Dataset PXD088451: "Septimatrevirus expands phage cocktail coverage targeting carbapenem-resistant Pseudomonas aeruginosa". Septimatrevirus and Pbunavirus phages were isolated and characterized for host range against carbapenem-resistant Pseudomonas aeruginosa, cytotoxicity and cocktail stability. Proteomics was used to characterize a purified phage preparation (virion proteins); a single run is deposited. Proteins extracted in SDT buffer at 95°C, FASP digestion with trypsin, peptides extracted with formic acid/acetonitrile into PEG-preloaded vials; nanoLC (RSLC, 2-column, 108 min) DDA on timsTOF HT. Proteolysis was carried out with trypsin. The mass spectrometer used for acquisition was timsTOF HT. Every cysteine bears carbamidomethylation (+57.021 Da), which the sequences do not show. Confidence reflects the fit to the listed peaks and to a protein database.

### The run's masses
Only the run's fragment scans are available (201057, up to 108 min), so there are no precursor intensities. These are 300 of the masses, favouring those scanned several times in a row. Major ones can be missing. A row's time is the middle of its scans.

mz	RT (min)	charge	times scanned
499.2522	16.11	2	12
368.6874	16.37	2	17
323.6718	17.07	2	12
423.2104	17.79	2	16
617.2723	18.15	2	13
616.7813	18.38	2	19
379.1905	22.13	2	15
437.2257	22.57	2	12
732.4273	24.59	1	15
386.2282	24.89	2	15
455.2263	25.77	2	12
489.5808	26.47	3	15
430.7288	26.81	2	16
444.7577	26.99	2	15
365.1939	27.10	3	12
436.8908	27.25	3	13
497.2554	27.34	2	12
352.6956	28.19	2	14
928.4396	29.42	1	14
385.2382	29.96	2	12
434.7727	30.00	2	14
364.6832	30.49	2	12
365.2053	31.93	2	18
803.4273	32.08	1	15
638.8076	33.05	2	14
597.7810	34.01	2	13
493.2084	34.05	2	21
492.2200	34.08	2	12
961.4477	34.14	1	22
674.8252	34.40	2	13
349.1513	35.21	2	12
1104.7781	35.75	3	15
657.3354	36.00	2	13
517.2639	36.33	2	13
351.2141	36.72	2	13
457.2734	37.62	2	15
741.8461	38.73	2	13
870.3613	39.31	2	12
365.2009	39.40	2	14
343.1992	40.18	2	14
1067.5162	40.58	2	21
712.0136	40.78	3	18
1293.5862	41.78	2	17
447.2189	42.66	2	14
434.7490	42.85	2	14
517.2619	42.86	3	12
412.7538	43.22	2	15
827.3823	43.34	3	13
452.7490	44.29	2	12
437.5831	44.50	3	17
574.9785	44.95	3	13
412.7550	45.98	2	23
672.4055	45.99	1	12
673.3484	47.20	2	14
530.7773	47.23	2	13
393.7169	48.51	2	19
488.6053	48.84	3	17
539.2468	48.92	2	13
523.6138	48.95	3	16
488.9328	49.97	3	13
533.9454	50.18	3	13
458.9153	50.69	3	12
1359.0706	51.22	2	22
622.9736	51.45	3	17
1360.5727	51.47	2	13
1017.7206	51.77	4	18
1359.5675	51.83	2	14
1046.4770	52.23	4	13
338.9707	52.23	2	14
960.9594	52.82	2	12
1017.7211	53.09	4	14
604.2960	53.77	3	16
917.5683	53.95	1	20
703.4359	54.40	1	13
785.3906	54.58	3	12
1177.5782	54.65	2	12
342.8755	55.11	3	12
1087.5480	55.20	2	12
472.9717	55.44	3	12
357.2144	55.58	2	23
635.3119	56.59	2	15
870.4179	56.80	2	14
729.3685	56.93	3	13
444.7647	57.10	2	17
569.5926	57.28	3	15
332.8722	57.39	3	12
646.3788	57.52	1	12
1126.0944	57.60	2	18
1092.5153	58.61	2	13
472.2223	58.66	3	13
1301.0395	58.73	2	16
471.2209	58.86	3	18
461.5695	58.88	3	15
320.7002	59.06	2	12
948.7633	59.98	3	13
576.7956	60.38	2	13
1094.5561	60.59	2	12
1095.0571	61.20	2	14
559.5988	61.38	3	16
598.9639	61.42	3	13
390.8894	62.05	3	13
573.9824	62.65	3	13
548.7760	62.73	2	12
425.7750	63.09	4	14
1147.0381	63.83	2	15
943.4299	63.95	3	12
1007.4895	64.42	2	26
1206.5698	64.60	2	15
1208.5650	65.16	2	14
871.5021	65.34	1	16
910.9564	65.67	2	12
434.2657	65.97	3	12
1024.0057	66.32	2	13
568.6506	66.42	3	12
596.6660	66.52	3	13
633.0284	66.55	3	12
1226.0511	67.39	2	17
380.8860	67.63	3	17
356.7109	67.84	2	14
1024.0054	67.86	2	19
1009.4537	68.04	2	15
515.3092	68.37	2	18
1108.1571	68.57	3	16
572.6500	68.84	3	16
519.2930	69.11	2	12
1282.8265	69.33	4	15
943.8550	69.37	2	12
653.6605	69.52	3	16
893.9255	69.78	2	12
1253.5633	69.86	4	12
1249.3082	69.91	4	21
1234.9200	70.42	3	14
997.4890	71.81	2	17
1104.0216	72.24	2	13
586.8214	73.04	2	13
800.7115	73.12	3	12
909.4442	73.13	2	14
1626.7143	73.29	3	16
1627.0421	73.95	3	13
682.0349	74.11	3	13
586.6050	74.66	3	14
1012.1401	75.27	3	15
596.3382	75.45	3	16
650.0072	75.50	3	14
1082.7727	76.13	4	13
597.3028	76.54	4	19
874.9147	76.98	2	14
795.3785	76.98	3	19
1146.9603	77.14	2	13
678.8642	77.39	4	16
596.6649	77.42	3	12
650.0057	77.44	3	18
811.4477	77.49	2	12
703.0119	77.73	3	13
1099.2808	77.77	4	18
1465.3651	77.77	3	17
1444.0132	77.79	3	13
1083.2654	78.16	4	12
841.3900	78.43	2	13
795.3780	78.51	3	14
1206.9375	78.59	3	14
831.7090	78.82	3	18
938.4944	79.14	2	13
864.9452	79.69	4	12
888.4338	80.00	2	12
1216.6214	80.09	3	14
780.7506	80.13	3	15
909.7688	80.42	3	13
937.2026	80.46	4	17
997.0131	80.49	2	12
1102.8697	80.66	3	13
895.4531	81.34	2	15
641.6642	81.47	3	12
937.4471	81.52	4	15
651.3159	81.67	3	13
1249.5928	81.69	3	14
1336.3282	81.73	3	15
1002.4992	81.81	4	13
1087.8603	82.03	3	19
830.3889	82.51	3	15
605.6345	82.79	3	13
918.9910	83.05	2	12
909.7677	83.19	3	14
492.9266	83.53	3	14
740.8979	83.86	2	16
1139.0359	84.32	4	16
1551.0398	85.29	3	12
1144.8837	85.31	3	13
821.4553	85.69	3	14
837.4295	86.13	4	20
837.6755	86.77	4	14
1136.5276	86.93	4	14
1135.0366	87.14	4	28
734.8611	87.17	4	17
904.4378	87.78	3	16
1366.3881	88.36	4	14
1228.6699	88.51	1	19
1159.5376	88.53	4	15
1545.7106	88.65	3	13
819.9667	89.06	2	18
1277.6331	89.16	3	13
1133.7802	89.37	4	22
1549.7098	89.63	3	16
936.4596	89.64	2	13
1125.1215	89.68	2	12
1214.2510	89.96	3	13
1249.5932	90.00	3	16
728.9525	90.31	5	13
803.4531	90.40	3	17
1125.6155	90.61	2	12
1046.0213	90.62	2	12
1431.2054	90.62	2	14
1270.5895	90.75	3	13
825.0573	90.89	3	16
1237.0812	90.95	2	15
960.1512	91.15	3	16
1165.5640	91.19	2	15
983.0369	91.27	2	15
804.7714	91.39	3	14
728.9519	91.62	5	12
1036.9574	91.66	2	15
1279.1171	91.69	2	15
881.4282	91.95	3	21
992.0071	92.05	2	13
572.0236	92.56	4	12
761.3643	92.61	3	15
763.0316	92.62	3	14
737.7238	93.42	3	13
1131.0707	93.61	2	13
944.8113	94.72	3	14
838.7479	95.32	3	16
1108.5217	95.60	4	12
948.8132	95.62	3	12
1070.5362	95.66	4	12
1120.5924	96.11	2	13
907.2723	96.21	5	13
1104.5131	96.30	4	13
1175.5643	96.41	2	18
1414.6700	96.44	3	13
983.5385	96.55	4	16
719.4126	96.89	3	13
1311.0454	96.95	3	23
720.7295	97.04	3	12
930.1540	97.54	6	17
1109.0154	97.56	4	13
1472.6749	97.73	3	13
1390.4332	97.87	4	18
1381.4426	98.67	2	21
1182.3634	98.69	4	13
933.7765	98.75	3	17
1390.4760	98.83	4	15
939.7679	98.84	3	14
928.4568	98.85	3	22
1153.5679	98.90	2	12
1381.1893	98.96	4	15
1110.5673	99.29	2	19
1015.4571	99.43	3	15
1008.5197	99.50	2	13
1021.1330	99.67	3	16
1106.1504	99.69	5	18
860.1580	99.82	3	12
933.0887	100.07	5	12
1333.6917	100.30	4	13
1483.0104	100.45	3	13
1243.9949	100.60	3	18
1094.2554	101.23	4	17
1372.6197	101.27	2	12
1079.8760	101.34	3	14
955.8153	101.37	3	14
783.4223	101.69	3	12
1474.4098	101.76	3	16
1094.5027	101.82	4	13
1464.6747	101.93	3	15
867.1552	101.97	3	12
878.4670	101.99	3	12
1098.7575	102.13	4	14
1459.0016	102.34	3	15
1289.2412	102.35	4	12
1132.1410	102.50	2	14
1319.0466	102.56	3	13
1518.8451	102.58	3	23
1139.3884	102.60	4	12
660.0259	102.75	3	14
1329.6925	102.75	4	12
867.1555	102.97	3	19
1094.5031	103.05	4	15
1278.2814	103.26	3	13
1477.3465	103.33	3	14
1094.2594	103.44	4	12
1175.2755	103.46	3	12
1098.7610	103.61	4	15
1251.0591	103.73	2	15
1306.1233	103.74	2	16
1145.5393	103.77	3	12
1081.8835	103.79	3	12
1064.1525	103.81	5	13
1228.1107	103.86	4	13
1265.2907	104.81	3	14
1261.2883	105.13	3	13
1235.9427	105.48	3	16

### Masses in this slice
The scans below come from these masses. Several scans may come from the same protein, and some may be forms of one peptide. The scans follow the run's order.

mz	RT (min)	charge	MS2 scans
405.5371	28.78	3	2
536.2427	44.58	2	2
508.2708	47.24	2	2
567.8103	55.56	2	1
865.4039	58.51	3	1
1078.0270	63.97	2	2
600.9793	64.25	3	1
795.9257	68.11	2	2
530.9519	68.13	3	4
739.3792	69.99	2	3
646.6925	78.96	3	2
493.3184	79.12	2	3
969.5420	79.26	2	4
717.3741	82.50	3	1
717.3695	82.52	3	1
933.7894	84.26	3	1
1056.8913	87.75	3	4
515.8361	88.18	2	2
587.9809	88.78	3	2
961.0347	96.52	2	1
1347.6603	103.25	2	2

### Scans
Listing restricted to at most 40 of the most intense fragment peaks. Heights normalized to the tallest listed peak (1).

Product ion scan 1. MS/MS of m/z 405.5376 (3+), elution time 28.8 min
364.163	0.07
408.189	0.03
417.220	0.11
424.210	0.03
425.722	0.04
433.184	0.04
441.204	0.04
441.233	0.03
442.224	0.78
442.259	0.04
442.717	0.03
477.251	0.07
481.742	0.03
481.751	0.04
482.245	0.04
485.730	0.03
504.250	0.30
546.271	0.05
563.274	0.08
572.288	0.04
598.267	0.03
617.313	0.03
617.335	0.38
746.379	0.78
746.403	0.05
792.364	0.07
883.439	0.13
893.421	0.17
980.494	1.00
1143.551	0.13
Fragment ions:
417.220  y4
504.250  y5 +S
617.335  y6 +L
746.379  y7 +E
883.439  y8 +H
442.224  y8++
980.494  y9 +P
1143.551  y10 +Y
572.288  y10++
598.267  b5
481.742  y9-H2O++
563.274  y10-H2O++
364.163  int(PHE)
Assignment: AYPHELSGGQR
Match probability: 0.99
Alternative assignments: -

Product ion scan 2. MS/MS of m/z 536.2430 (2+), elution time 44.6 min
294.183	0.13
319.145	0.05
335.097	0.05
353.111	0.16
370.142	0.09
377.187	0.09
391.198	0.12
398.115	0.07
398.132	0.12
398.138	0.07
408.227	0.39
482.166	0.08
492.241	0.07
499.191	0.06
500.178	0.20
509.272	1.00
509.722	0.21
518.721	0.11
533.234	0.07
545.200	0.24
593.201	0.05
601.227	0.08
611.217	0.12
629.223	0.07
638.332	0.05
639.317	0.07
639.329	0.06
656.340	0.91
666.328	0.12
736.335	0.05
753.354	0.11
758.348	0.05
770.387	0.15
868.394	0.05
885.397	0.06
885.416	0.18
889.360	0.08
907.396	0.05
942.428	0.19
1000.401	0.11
Fragment ions:
294.183  y2 +FK
408.227  y3 +N
509.272  y4 +T
656.340  y5 +F
770.387  y6 +N
885.416  y7 +D
942.428  y8 +G
391.198  y3-NH3
492.241  y4-NH3
638.332  y5-H2O
639.317  y5-NH3
753.354  y6-NH3
377.187  y6-NH3++
868.394  y7-NH3
398.132  b4-H2O
545.200  b5-H2O
Assignment: EGDNFTNFK
Match probability: 0.99
Alternative assignments: -

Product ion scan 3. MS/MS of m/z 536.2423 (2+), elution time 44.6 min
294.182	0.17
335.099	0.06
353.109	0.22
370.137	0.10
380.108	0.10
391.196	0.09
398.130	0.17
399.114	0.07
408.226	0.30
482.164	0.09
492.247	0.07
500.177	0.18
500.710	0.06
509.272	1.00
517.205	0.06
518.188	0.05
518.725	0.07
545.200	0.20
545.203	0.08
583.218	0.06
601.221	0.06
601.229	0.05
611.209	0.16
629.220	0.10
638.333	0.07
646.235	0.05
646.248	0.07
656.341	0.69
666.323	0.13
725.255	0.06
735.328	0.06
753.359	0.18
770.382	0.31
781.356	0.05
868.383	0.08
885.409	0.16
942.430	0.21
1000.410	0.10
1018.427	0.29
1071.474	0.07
Same precursor as scan 2 and at about the same time. Recurring here: scan 2's y2, y3, y4, y5, y6, y7 and y8.
Fragment ions:
294.182  y2 +FK
408.226  y3 +N
509.272  y4 +T
656.341  y5 +F
770.382  y6 +N
885.409  y7 +D
942.430  y8 +G
391.196  y3-NH3
492.247  y4-NH3
638.333  y5-H2O
753.359  y6-NH3
868.383  y7-NH3
398.130  b4-H2O
399.114  b4-NH3
545.200  b5-H2O
646.248  b6-H2O
1071.474  p
Assignment: EGDNFTNFK
Match probability: 0.99
Alternative assignments: -

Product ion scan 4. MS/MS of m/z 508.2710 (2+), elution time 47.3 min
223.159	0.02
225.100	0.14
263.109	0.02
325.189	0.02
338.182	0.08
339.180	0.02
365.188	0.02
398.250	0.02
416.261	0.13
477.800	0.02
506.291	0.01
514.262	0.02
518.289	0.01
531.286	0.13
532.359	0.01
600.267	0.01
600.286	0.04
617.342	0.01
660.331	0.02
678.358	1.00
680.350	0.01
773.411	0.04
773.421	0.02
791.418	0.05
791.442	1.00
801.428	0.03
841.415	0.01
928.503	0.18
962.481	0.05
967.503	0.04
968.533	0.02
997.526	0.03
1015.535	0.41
Fragment ions:
416.261  y3 +QLR
531.286  y4 +D
678.358  y5 +F
791.442  y6 +I
928.503  y7 +H
225.100  b2 +SH
338.182  b3 +I
600.286  b5 +FD
841.415  b7 +QL
398.250  y3-H2O
514.262  y4-NH3
773.421  y6-H2O
1015.535  p
Assignment: SHIFDQLR
Match probability: 0.99
Alternative assignments: -

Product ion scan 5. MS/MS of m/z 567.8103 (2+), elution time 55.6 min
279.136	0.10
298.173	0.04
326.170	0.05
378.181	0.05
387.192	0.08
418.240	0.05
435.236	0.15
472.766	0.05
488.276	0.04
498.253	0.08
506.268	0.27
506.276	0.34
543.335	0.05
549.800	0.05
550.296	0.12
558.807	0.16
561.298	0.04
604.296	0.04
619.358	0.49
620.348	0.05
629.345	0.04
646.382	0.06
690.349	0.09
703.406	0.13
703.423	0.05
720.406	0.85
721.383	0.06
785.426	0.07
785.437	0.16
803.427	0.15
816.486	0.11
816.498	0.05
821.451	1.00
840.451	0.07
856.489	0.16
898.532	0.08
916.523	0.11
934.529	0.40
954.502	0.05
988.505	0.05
Fragment ions:
279.136  y2 +PY
435.236  y3 +R
506.268  y4 +A
619.358  y5 +L
720.406  y6 +T
821.451  y7 +T
934.529  y8 +L
629.345  b6
856.489  b8 +AR
916.523  y8-H2O
498.253  b5-H2O
558.807  p-H2O++
Assignment: AELTTLARPY
Match probability: 0.99
Alternative assignments: -

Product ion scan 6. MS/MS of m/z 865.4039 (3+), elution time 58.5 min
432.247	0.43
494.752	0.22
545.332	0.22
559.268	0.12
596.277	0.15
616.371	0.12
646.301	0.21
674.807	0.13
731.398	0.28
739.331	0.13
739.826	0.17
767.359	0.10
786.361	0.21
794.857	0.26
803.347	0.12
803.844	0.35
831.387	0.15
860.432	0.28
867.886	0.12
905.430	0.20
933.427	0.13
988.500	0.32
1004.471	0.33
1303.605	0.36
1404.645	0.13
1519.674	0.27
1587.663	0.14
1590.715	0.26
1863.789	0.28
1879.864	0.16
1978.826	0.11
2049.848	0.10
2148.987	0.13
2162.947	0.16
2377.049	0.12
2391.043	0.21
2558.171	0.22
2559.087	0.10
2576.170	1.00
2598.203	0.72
Fragment ions:
432.247  y4
545.332  y5 +L
616.371  y6 +A
731.398  y7 +D
860.432  y8 +E
988.500  y9 +Q
494.752  y9++
559.268  y10++ +E
1303.605  y12 +GE
1404.645  y13 +T
1519.674  y14 +D
1590.715  y15 +A
831.387  y16++ +A
1879.864  y18 +AF
786.361  b7
933.427  b8 +F
1004.471  b9 +A
646.301  b12++ +ADT
674.807  b13++ +G
739.331  b14++ +E
803.844  b15++ +E
867.886  b16++ +Q
1863.789  b17 +E
1978.826  b18 +D
2049.848  b19 +A
2162.947  b20 +L
2391.043  b22 +DL
794.857  b15-H2O++
739.826  b14++ isotope
Assignment: EKEEAQAFAADTGEEQEDALDLGK
Match probability: 0.99
Alternative assignments: -

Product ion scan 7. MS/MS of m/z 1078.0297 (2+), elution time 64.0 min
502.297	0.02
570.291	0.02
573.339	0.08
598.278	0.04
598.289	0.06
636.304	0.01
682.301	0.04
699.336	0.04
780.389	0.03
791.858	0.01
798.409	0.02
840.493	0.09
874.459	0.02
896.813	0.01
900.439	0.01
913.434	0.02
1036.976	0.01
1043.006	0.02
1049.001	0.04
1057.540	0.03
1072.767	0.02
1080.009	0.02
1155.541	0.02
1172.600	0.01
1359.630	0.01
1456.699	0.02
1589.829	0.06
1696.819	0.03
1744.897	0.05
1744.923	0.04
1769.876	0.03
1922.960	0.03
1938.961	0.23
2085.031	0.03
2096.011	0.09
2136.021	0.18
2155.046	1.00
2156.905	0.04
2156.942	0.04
Fragment ions:
502.297  y4
573.339  y5 +A
840.493  y8 +PAV
1057.540  y10 +GC
1456.699  y14
1938.961  y19
598.278  b6
699.336  b7 +T
798.409  b8 +V
913.434  b9 +D
1155.541  b12 +ANG
682.301  b7-NH3
780.389  b8-H2O
570.291  a6
2155.046  p
Assignment: DTPANVTVDANGCPAVAEVVR
Match probability: 0.99
Alternative assignments: -

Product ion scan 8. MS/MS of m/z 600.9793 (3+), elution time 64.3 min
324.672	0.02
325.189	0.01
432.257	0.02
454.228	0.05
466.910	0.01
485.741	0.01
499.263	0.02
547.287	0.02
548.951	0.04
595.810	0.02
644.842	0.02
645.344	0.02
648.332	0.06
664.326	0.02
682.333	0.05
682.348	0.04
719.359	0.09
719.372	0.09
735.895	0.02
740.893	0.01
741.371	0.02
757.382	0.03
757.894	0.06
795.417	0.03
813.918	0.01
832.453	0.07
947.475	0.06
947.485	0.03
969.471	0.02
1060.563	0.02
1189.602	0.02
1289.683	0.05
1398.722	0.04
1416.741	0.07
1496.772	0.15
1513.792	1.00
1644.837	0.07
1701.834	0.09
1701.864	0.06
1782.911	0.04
Fragment ions:
432.257  y3 +KER
547.287  y4 +D
648.332  y5 +T
324.672  y5++
719.372  y6 +A
832.453  y7 +I
947.475  y8 +D
1060.563  y9 +I
1189.602  y10 +E
644.842  y11++ +V
1416.741  y12 +Q
1513.792  y13 +P
757.382  y13++
1644.837  y14 +M
548.951  y14+++
1701.834  y15 +G
741.371  b7
969.471  b9 +ID
813.918  b15++
1398.722  y12-H2O
1496.772  y13-NH3
325.189  int(PQV)
454.228  int(PQVE)
645.344  y11++ isotope
Assignment: VGMPQVEIDIATDKER
Match probability: 0.99
Alternative assignments: -

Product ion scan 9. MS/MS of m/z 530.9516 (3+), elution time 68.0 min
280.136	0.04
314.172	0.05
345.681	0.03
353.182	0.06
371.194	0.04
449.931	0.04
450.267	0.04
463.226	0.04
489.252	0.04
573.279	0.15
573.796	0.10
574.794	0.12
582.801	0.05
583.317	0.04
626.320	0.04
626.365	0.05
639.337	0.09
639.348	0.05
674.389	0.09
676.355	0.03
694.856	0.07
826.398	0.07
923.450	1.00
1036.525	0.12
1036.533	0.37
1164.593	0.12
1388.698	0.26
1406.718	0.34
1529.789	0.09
Fragment ions:
489.252  y3 +WQR
626.320  y4 +H
826.398  y6 +AE
923.450  y7 +P
1036.533  y8 +L
1164.593  y9 +Q
582.801  y9++
639.337  y10++ +I
1406.718  y11 +E
314.172  b3 +ALE
573.796  y9-H2O++
1388.698  y11-H2O
694.856  y11-H2O++
353.182  int(EIQ-H2O)
371.194  int(EIQ)
Assignment: ALEIQLPAEHWQR
Match probability: 0.99
Alternative assignments: -

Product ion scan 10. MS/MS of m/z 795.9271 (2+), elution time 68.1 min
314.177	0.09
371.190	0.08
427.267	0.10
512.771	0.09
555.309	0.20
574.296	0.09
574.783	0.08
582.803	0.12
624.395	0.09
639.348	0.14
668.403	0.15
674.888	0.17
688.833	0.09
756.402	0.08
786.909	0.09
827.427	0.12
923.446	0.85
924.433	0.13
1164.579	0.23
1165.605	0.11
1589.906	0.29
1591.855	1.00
The same neutral mass as scan 9, at another charge and at about the same time. Shared peaks include that scan's b3, y7, y9, y9++ and y10++.
Fragment ions:
923.446  y7
1164.579  y9 +QL
582.803  y9++
639.348  y10++ +I
314.177  b3 +ALE
427.267  b4 +I
555.309  b5 +Q
668.403  b6 +L
574.296  y9-NH3++
786.909  p-H2O++
Assignment: ALEIQLPAEHWQR
Match probability: 0.90
Alternative assignments: -

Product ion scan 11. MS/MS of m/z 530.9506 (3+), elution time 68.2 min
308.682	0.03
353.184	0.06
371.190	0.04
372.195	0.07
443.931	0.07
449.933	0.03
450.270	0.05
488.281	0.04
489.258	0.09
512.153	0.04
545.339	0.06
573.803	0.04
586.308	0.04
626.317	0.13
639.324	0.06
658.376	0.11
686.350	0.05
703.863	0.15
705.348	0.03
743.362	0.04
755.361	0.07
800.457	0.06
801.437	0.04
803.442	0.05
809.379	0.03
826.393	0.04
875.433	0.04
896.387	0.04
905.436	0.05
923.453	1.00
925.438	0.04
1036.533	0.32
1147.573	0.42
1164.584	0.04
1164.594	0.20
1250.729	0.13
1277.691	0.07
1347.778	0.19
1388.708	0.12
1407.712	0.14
Same precursor as scan 9 and at about the same time. Recurring here: that scan's y3, y4, y6, y7, y8 and y9.
Fragment ions:
489.258  y3 +WQR
626.317  y4 +H
755.361  y5 +E
826.393  y6 +A
923.453  y7 +P
1036.533  y8 +L
1164.594  y9 +Q
703.863  y11++ +EI
905.436  y7-H2O
1147.573  y9-NH3
1388.708  y11-H2O
353.184  int(EIQ-H2O)
371.190  int(EIQ)
Assignment: ALEIQLPAEHWQR
Match probability: 0.99
Alternative assignments: -

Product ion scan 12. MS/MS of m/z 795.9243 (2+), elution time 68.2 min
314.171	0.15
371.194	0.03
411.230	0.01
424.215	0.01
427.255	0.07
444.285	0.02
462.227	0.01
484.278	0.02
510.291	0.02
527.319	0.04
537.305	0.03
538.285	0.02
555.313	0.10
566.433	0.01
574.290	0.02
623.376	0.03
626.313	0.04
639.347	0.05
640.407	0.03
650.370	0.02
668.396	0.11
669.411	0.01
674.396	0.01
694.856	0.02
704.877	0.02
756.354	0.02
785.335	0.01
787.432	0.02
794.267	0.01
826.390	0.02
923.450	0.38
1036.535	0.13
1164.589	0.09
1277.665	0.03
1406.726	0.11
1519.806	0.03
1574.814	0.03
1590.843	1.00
The same neutral mass as scan 9, in a different charge state and at about the same time. Recurring here: that scan's b3, y4, y6, y7, y8, y9, y10++ and y11.
Fragment ions:
626.313  y4
826.390  y6 +AE
923.450  y7 +P
462.227  y7++
1036.535  y8 +L
1164.589  y9 +Q
1277.665  y10 +I
639.347  y10++
1406.726  y11 +E
1519.806  y12 +L
314.171  b3 +ALE
427.255  b4 +I
555.313  b5 +Q
668.396  b6 +L
574.290  y9-NH3++
694.856  y11-H2O++
537.305  b5-H2O
538.285  b5-NH3
527.319  a5
640.407  a6
1590.843  p
371.194  int(EIQ)
484.278  int(LEIQ)
Assignment: ALEIQLPAEHWQR
Match probability: 0.99
Alternative assignments: -

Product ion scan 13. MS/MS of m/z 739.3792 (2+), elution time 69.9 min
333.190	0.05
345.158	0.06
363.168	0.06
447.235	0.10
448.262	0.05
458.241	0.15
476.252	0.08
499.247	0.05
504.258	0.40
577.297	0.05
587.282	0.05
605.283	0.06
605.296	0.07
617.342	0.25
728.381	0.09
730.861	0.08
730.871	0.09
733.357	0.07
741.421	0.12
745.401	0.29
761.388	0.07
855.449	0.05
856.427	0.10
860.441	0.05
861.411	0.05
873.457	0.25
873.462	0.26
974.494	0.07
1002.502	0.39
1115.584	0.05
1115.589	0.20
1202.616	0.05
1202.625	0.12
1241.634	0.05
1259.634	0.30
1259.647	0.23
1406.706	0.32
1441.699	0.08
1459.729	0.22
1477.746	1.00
Fragment ions:
333.190  y2 +WK
447.235  y4 +GG
504.258  y5 +G
617.342  y6 +L
745.401  y7 +Q
873.457  y8 +Q
1002.502  y9 +E
1115.584  y10 +L
1202.616  y11 +S
1259.634  y12 +G
1406.706  y13 +F
363.168  b4
476.252  b5 +L
605.296  b6 +E
733.357  b7 +Q
861.411  b8 +Q
974.494  b9 +L
728.381  y7-NH3
856.427  y8-NH3
1241.634  y12-H2O
345.158  b4-H2O
458.241  b5-H2O
587.282  b6-H2O
577.297  a6
730.861  p-NH3++
1477.746  p
Assignment: AFGSLEQQLGGGWK
Match probability: 0.99
Alternative assignments: -

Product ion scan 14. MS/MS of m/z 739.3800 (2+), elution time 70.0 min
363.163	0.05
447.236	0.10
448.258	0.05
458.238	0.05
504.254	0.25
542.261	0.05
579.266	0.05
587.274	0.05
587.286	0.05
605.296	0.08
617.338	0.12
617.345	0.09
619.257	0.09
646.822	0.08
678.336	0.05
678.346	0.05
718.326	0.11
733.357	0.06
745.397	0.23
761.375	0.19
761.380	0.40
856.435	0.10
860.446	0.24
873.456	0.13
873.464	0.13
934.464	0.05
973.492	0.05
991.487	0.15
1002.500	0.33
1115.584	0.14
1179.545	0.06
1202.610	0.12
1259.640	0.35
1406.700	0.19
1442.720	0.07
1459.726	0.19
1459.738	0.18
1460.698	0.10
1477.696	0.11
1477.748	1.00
Same precursor as scan 13 and at about the same time. Recurring here: that scan's y6, y7, y8, y9, y10, y11, y12 and y13.
Fragment ions:
447.236  y4
504.254  y5 +G
617.338  y6 +L
745.397  y7 +Q
873.456  y8 +Q
1002.500  y9 +E
1115.584  y10 +L
1202.610  y11 +S
1259.640  y12 +G
1406.700  y13 +F
363.163  b4
605.296  b6 +LE
733.357  b7 +Q
856.435  y8-NH3
458.238  b5-H2O
587.286  b6-H2O
1477.748  p
Assignment: AFGSLEQQLGGGWK
Match probability: 0.99
Alternative assignments: -
Probable co-eluting peptide: GELGMMVGTLEEGR, 2+, precursor 739.86. Ions: b6 619.257, b7 718.326, y7 761.375, y8 860.446, y9 991.487, y11 1179.545

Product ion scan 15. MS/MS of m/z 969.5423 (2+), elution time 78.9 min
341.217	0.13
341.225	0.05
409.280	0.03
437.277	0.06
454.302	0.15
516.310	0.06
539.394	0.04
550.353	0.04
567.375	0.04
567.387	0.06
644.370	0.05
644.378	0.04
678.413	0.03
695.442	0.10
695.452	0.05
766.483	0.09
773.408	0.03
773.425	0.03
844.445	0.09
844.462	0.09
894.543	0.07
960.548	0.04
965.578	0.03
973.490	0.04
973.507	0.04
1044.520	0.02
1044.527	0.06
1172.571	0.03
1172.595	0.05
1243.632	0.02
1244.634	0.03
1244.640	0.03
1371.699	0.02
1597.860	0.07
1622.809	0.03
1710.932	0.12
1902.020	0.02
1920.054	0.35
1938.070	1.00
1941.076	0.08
Fragment ions:
516.310  y4
644.370  y5 +Q
773.408  y6 +E
844.445  y7 +A
973.490  y8 +E
1044.527  y9 +A
1172.595  y10 +Q
1243.632  y11 +A
1371.699  y12 +Q
1597.860  y14 +LL
1710.932  y15 +I
341.217  b3 +QVI
454.302  b4 +L
567.387  b5 +L
695.442  b6 +Q
766.483  b7 +A
894.543  b8 +Q
965.578  b9 +A
437.277  b4-NH3
550.353  b5-NH3
678.413  b6-NH3
539.394  a5
1938.070  p
1244.634  y11 isotope
1244.640  y11 isotope
Assignment: QVILLQAQAEAEQELVR
Match probability: 0.99
Alternative assignments: -

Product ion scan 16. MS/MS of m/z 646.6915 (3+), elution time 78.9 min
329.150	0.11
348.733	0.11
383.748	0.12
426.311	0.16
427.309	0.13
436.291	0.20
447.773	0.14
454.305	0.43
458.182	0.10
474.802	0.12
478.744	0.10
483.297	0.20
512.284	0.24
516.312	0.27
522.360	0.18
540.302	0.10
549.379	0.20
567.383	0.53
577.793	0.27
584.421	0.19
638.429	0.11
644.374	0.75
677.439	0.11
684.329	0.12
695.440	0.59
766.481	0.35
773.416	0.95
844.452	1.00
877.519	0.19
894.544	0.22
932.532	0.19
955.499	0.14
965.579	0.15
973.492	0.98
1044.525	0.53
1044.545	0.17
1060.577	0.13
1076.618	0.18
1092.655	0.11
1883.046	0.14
The same neutral mass as scan 15, in a different charge state and at about the same time. Recurring here: scan 15's b8, b9, y4, y5, y6, y7, y8 and y9.
Fragment ions:
516.312  y4
644.374  y5 +Q
773.416  y6 +E
844.452  y7 +A
973.492  y8 +E
1044.525  y9 +A
454.305  b4
567.383  b5 +L
695.440  b6 +Q
766.481  b7 +A
894.544  b8 +Q
965.579  b9 +A
955.499  y8-H2O
478.744  y8-NH3++
577.793  y10-H2O++
436.291  b4-H2O
549.379  b5-H2O
677.439  b6-H2O
877.519  b8-NH3
1076.618  b10-H2O
Assignment: QVILLQAQAEAEQELVR
Match probability: 0.99
Alternative assignments: -

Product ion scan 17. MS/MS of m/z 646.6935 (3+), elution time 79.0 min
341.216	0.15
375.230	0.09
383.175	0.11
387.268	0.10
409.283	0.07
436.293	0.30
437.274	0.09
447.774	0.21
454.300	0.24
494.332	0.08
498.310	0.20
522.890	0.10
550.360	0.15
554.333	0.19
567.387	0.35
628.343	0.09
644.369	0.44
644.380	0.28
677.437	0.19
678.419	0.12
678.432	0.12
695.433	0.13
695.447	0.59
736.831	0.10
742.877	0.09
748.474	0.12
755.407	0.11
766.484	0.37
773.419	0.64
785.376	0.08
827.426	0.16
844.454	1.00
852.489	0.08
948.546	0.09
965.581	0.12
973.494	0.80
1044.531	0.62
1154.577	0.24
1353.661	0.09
The same precursor as scan 16 and at about the same time. Shared peaks include that scan's b6, b7, b9, y5, y6, y7, y8 and y9.
Fragment ions:
387.268  y3 +LVR
644.369  y5 +QE
773.419  y6 +E
844.454  y7 +A
973.494  y8 +E
1044.531  y9 +A
742.877  y13++
341.216  b3 +QVI
454.300  b4 +L
567.387  b5 +L
695.447  b6 +Q
766.484  b7 +A
965.581  b9 +QA
498.310  y4-H2O
755.407  y6-H2O
827.426  y7-NH3
1154.577  y10-H2O
1353.661  y12-H2O
436.293  b4-H2O
437.274  b4-NH3
550.360  b5-NH3
677.437  b6-H2O
678.419  b6-NH3
748.474  b7-H2O
948.546  b9-NH3
Assignment: QVILLQAQAEAEQELVR
Match probability: 0.99
Alternative assignments: -

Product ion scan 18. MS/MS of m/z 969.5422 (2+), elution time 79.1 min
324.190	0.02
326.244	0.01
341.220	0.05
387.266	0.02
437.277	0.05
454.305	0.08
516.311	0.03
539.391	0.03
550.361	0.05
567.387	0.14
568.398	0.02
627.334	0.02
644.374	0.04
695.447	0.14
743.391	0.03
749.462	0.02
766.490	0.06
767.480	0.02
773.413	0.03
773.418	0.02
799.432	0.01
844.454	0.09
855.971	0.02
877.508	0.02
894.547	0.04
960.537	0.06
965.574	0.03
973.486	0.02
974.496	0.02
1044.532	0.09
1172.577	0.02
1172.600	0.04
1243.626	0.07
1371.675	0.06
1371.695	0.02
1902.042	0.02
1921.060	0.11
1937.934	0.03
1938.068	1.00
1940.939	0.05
The same precursor as scan 15 and at about the same time. Shared peaks include that scan's y5, y6, y7, y8, y9, y10, y11 and y12.
Fragment ions:
387.266  y3 +LVR
516.311  y4 +E
644.374  y5 +Q
773.413  y6 +E
844.454  y7 +A
973.486  y8 +E
1044.532  y9 +A
1172.600  y10 +Q
1243.626  y11 +A
1371.695  y12 +Q
799.432  y14++ +LL
855.971  y15++ +I
341.220  b3 +QVI
454.305  b4 +L
567.387  b5 +L
695.447  b6 +Q
766.490  b7 +A
894.547  b8 +Q
965.574  b9 +A
627.334  y5-NH3
324.190  b3-NH3
437.277  b4-NH3
550.361  b5-NH3
749.462  b7-NH3
877.508  b8-NH3
539.391  a5
960.537  p-H2O++
1938.068  p
326.244  int(VIL)
974.496  y8 isotope
Assignment: QVILLQAQAEAEQELVR
Match probability: 0.99
Alternative assignments: -

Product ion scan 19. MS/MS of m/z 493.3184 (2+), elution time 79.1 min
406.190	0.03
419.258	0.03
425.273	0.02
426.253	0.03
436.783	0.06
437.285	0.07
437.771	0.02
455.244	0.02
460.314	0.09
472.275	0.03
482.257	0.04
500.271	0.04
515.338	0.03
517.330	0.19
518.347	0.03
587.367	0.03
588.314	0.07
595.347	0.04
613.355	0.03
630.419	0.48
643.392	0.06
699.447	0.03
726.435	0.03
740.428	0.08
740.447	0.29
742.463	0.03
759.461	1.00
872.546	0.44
Fragment ions:
460.314  y4
517.330  y5 +G
630.419  y6 +I
759.461  y7 +E
872.546  y8 +L
436.783  y8++
613.355  b6
726.435  b7 +L
595.347  b6-H2O
Assignment: ILEIGSLLK
Match probability: 0.99
Alternative assignments: -

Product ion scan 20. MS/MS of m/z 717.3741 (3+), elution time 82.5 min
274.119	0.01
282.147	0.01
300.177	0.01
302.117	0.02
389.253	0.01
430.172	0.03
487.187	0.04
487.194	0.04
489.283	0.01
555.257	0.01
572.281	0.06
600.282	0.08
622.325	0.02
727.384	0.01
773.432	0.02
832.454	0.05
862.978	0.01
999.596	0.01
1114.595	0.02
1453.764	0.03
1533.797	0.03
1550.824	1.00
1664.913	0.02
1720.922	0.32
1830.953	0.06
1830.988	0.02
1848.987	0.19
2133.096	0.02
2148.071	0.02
Fragment ions:
389.253  y3 +TLR
1114.595  y9
622.325  y10++ +E
1453.764  y12 +PL
727.384  y12++
1550.824  y13 +P
832.454  y14++ +L
1720.922  y15 +G
1848.987  y16 +Q
302.117  b2 +DW
430.172  b3 +Q
487.194  b4 +G
600.282  b5 +L
1533.797  y13-NH3
1830.988  y16-H2O
274.119  a2
572.281  a5
Assignment: DWQGLPPLEPDRLEDTLR
Match probability: 0.90
Alternative assignments: -

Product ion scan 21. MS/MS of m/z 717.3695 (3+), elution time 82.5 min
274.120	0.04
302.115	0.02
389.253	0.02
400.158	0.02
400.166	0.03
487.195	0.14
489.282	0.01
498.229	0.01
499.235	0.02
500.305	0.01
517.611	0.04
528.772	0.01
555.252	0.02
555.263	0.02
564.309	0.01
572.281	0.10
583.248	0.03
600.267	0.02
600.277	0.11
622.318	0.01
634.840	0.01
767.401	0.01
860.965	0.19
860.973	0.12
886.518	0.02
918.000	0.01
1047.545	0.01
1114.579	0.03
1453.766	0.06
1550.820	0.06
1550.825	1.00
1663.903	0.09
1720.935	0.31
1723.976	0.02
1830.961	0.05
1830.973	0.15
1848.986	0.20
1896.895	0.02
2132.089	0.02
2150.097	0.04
The same precursor as scan 20 and at about the same time. Shared peaks include that scan's b5, y3, y9, y10++, y12, y13, y15 and y16.
Fragment ions:
389.253  y3 +TLR
1114.579  y9
622.318  y10++ +E
1453.766  y12 +PL
1550.820  y13 +P
1663.903  y14 +L
1720.935  y15 +G
860.965  y15++
1848.986  y16 +Q
302.115  b2 +DW
487.195  b4 +QG
600.277  b5 +L
767.401  y13-NH3++
1830.973  y16-H2O
583.248  b5-NH3
274.120  a2
572.281  a5
2150.097  p
498.229  int(EPDR)
Assignment: DWQGLPPLEPDRLEDTLR
Match probability: 0.90
Alternative assignments: -

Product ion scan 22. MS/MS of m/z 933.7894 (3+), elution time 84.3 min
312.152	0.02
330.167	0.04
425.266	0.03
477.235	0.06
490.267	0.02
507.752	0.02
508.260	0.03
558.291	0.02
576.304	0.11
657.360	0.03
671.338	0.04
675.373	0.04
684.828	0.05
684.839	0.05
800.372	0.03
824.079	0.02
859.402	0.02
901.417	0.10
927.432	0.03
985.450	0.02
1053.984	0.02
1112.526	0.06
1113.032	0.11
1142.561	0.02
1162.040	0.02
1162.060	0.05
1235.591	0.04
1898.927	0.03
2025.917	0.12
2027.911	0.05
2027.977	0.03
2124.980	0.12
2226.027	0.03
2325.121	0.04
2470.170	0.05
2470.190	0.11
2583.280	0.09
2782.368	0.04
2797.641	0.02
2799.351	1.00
Fragment ions:
425.266  y3 +LHR
671.338  y5 +MD
800.372  y6 +E
901.417  y7 +T
507.752  y8++ +L
1142.561  y9 +Q
684.828  y11++ +PE
927.432  y16++
2025.917  y18 +GD
2124.980  y19 +V
1112.526  y20++ +V
1162.060  y21++ +V
2470.190  y22 +F
1235.591  y22++
2583.280  y23 +L
330.167  b3 +DTL
477.235  b4 +F
576.304  b5 +V
675.373  b6 +V
1898.927  b18
1053.984  y19-H2O++
312.152  b3-H2O
558.291  b5-H2O
657.360  b6-H2O
2470.170  b23-H2O
2799.351  p
1113.032  y20++ isotope
Assignment: DTLFVVVGDHGFGSPEQLTEMDLHR
Match probability: 0.99
Alternative assignments: -

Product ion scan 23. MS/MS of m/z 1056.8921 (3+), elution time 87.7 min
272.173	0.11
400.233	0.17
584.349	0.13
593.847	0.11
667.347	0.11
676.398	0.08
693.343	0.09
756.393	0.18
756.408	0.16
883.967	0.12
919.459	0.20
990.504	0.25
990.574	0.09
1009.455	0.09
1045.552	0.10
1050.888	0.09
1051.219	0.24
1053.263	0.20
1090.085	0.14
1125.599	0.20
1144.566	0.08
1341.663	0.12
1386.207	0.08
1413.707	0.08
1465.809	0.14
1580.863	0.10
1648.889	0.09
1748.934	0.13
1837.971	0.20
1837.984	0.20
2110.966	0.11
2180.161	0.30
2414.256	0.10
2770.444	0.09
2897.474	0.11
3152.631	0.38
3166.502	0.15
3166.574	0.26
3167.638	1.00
Fragment ions:
272.173  y2 +PR
400.233  y4 +GA
584.349  y6 +LA
756.393  y8 +GD
919.459  y9 +Y
990.504  y10 +A
990.574  b9
676.398  b12++ +TLF
1465.809  b13 +N
1580.863  b14 +D
883.967  b16++ +SV
1837.984  b17 +A
1090.085  b20++ +NNI
1125.599  b21++ +A
1413.707  b27++
2897.474  b28 +A
693.343  y14-NH3++
593.847  b11-H2O++
1748.934  b16-H2O
1050.888  p-H2O+++
1051.219  p-NH3+++
Assignment: HIALVTQQVTLFNDSVANNIAYGDLAGAPR
Match probability: 0.90
Alternative assignments: -

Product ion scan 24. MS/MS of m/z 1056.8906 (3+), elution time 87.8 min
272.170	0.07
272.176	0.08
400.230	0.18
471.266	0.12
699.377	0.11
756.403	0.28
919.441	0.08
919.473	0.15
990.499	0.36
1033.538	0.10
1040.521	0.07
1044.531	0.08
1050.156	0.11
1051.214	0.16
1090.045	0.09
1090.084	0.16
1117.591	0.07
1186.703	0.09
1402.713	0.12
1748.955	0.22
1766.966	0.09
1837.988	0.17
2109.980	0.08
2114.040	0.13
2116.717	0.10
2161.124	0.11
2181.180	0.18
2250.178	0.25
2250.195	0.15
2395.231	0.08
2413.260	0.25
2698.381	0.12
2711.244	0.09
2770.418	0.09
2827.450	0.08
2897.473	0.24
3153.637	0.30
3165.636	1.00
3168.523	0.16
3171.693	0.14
Same precursor as scan 23 and at about the same time. The peaks in common include that scan's b17, b20++, b28, y2, y4, y8, y9 and y10.
Fragment ions:
272.170  y2 +PR
400.230  y4 +GA
471.266  y5 +A
699.377  y7 +DL
756.403  y8 +G
919.473  y9 +Y
990.499  y10 +A
1402.713  y14
1090.045  y21++
1766.966  b16
1837.988  b17 +A
1033.538  b19++ +NN
1090.084  b20++ +I
2250.195  b21 +A
2413.260  b22 +Y
2698.381  b25 +GDL
2897.473  b28 +AGA
1186.703  b11-H2O
1748.955  b16-H2O
2161.124  b20-H2O
2395.231  b22-H2O
1051.214  p-NH3+++
Assignment: HIALVTQQVTLFNDSVANNIAYGDLAGAPR
Match probability: 0.90
Alternative assignments: -

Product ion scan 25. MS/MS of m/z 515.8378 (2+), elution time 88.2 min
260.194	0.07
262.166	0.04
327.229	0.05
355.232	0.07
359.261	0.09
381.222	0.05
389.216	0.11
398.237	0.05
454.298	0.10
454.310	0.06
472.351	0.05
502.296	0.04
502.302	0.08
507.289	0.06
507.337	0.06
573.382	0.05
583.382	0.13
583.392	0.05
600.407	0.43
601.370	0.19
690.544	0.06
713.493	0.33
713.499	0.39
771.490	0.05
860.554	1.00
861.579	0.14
Fragment ions:
260.194  y2 +LK
359.261  y3 +V
472.351  y4 +I
600.407  y5 +Q
713.493  y6 +L
860.554  y7 +F
771.490  b7
583.382  y5-NH3
355.232  int(LQI)
389.216  int(FLQ)
502.302  int(IFLQ)
Assignment: GIFLQIVLK
Match probability: 0.99
Alternative assignments: -

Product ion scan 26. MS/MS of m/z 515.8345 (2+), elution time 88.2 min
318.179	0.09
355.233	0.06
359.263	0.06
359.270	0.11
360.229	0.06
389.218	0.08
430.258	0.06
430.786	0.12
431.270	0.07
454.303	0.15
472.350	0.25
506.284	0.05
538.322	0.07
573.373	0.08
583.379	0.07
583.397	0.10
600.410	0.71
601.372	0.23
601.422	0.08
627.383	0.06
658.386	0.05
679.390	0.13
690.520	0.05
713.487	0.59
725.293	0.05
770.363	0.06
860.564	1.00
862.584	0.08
The same precursor as scan 25 and at about the same time. Recurring here: scan 25's y3, y4, y5, y6 and y7.
Fragment ions:
359.263  y3 +VLK
472.350  y4 +I
600.410  y5 +Q
713.487  y6 +L
860.564  y7 +F
430.786  y7++
318.179  b3 +GIF
431.270  b4 +L
583.379  y5-NH3
355.233  int(LQI)
389.218  int(FLQ)
454.303  int(LQIV)
Assignment: GIFLQIVLK
Match probability: 0.90
Alternative assignments: -

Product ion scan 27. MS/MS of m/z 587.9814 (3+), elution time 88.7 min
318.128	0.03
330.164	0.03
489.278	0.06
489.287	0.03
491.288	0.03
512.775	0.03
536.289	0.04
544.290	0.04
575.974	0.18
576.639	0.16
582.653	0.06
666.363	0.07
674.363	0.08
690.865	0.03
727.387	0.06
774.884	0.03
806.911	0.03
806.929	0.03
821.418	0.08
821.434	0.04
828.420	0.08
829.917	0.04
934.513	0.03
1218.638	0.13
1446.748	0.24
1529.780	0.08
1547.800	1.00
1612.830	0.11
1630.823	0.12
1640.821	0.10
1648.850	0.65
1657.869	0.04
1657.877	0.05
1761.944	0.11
Fragment ions:
489.278  y5
674.363  y7 +GQ
821.434  y8 +F
934.513  y9 +L
536.289  y10++ +H
1218.638  y11 +F
666.363  y12++ +L
1446.748  y13 +D
1547.800  y14 +T
1648.850  y15 +T
544.290  b5
828.420  b7 +FH
1529.780  y14-H2O
1630.823  y15-H2O
318.128  int(TTD)
330.164  int(TDL)
Assignment: LTTDLFHLFGQGISGR
Match probability: 0.99
Alternative assignments: -

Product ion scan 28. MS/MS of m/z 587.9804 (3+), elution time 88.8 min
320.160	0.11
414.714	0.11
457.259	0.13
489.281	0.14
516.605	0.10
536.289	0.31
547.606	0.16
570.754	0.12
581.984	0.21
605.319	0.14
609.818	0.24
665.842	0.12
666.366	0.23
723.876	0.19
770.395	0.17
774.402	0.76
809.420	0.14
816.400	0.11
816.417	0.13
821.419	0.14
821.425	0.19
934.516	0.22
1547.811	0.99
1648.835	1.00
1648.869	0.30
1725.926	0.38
The same precursor as scan 27 and at about the same time. Shared peaks include scan 27's y5, y8, y9, y10++, y12++, y14 and y15.
Fragment ions:
489.281  y5
821.425  y8 +FGQ
934.516  y9 +L
536.289  y10++ +H
609.818  y11++ +F
666.366  y12++ +L
723.876  y13++ +D
1547.811  y14 +T
774.402  y14++
516.605  y14+++
1648.835  y15 +T
414.714  b7++
665.842  b12++
816.417  y15-NH3++
581.984  p-H2O+++
Assignment: LTTDLFHLFGQGISGR
Match probability: 0.99
Alternative assignments: -

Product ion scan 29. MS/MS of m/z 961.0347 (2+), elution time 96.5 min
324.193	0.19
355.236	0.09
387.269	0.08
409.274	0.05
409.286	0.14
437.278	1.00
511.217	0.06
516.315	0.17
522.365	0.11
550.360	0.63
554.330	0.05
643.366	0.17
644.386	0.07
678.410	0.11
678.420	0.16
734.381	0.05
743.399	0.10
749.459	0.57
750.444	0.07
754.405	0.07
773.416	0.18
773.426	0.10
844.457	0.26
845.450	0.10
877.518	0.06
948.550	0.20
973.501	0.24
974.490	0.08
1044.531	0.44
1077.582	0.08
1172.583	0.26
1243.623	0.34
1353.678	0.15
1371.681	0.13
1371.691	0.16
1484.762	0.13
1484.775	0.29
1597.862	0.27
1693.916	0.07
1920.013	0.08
Against scan 16, the neutral mass is about 17.00 Da lighter. Recurring here: that scan's y4, y6, y7, y8 and y9.
Fragment ions:
387.269  y3 +LVR
516.315  y4 +E
773.416  y6 +EQ
844.457  y7 +A
973.501  y8 +E
1044.531  y9 +A
1172.583  y10 +Q
1243.623  y11 +A
1371.691  y12 +Q
1484.775  y13 +L
1597.862  y14 +L
324.193  b3 +[Gln->pyro-Glu]-QVI
437.278  b4 +L
550.360  b5 +L
678.420  b6 +Q
749.459  b7 +A
877.518  b8 +Q
948.550  b9 +A
1077.582  b10 +E
1353.678  y12-H2O
734.381  y13-NH3++
1693.916  y15-NH3
522.365  a5
355.236  int(LLQ)
Assignment: [Gln->pyro-Glu]-QVILLQAQAEAEQELVR
Match probability: 0.90
Alternative assignments: -

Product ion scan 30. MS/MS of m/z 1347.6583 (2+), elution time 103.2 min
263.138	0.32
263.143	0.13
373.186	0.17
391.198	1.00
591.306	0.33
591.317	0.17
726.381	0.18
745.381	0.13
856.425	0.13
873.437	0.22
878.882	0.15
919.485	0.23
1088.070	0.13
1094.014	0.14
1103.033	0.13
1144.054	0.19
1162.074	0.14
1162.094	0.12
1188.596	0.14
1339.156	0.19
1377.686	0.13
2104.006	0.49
Fragment ions:
263.138  y2 +PF
391.198  y3 +Q
591.317  y5 +TV
919.485  y9
1377.686  y13
726.381  b6
873.437  b7 +F
1188.596  b10 +SLD
2104.006  b19
373.186  y3-H2O
856.425  b7-NH3
1339.156  p-NH3++
Assignment: LEQQNLFSLDEAMQQATGVTVQPF
Match probability: 0.90
Alternative assignments: -

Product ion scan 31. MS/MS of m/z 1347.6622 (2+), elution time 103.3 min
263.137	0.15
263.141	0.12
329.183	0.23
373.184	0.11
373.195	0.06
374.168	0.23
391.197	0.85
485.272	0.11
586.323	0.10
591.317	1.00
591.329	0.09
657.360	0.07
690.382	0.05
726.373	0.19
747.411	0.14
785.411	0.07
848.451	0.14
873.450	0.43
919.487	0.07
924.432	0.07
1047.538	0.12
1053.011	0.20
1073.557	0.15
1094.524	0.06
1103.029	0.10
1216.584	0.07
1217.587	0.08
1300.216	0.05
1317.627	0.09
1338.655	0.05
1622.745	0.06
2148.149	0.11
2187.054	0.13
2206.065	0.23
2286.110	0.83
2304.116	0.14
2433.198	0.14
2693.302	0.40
Same precursor as scan 30 and at about the same time. The peaks in common include scan 30's b6, b7, y2, y3, y5 and y9.
Fragment ions:
263.137  y2 +PF
391.197  y3 +Q
591.317  y5 +TV
690.382  y6 +V
747.411  y7 +G
848.451  y8 +T
919.487  y9 +A
1047.538  y10 +Q
726.373  b6
873.450  b7 +F
1073.557  b9 +SL
1317.627  b11 +DE
2304.116  b21
373.184  y3-H2O
374.168  y3-NH3
2187.054  b20-H2O
2286.110  b21-H2O
1338.655  p-H2O++
329.183  int(TVQ)
Assignment: LEQQNLFSLDEAMQQATGVTVQPF
Match probability: 0.99
Alternative assignments: -

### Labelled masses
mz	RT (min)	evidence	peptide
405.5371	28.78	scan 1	AYPHELSGGQR
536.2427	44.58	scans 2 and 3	EGDNFTNFK
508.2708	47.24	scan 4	SHIFDQLR
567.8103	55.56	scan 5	AELTTLARPY
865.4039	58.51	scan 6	EKEEAQAFAADTGEEQEDALDLGK
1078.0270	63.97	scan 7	DTPANVTVDANGCPAVAEVVR
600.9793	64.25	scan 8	VGMPQVEIDIATDKER
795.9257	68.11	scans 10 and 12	ALEIQLPAEHWQR
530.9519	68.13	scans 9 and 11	ALEIQLPAEHWQR
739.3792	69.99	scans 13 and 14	AFGSLEQQLGGGWK
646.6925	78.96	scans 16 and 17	QVILLQAQAEAEQELVR
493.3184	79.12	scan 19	ILEIGSLLK
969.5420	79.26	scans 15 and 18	QVILLQAQAEAEQELVR
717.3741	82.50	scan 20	DWQGLPPLEPDRLEDTLR
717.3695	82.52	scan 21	DWQGLPPLEPDRLEDTLR
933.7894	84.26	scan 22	DTLFVVVGDHGFGSPEQLTEMDLHR
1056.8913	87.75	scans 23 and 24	HIALVTQQVTLFNDSVANNIAYGDLAGAPR
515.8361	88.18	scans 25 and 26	GIFLQIVLK
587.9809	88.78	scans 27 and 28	LTTDLFHLFGQGISGR
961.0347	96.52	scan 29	[Gln->pyro-Glu]-QVILLQAQAEAEQELVR
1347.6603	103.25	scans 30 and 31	LEQQNLFSLDEAMQQATGVTVQPF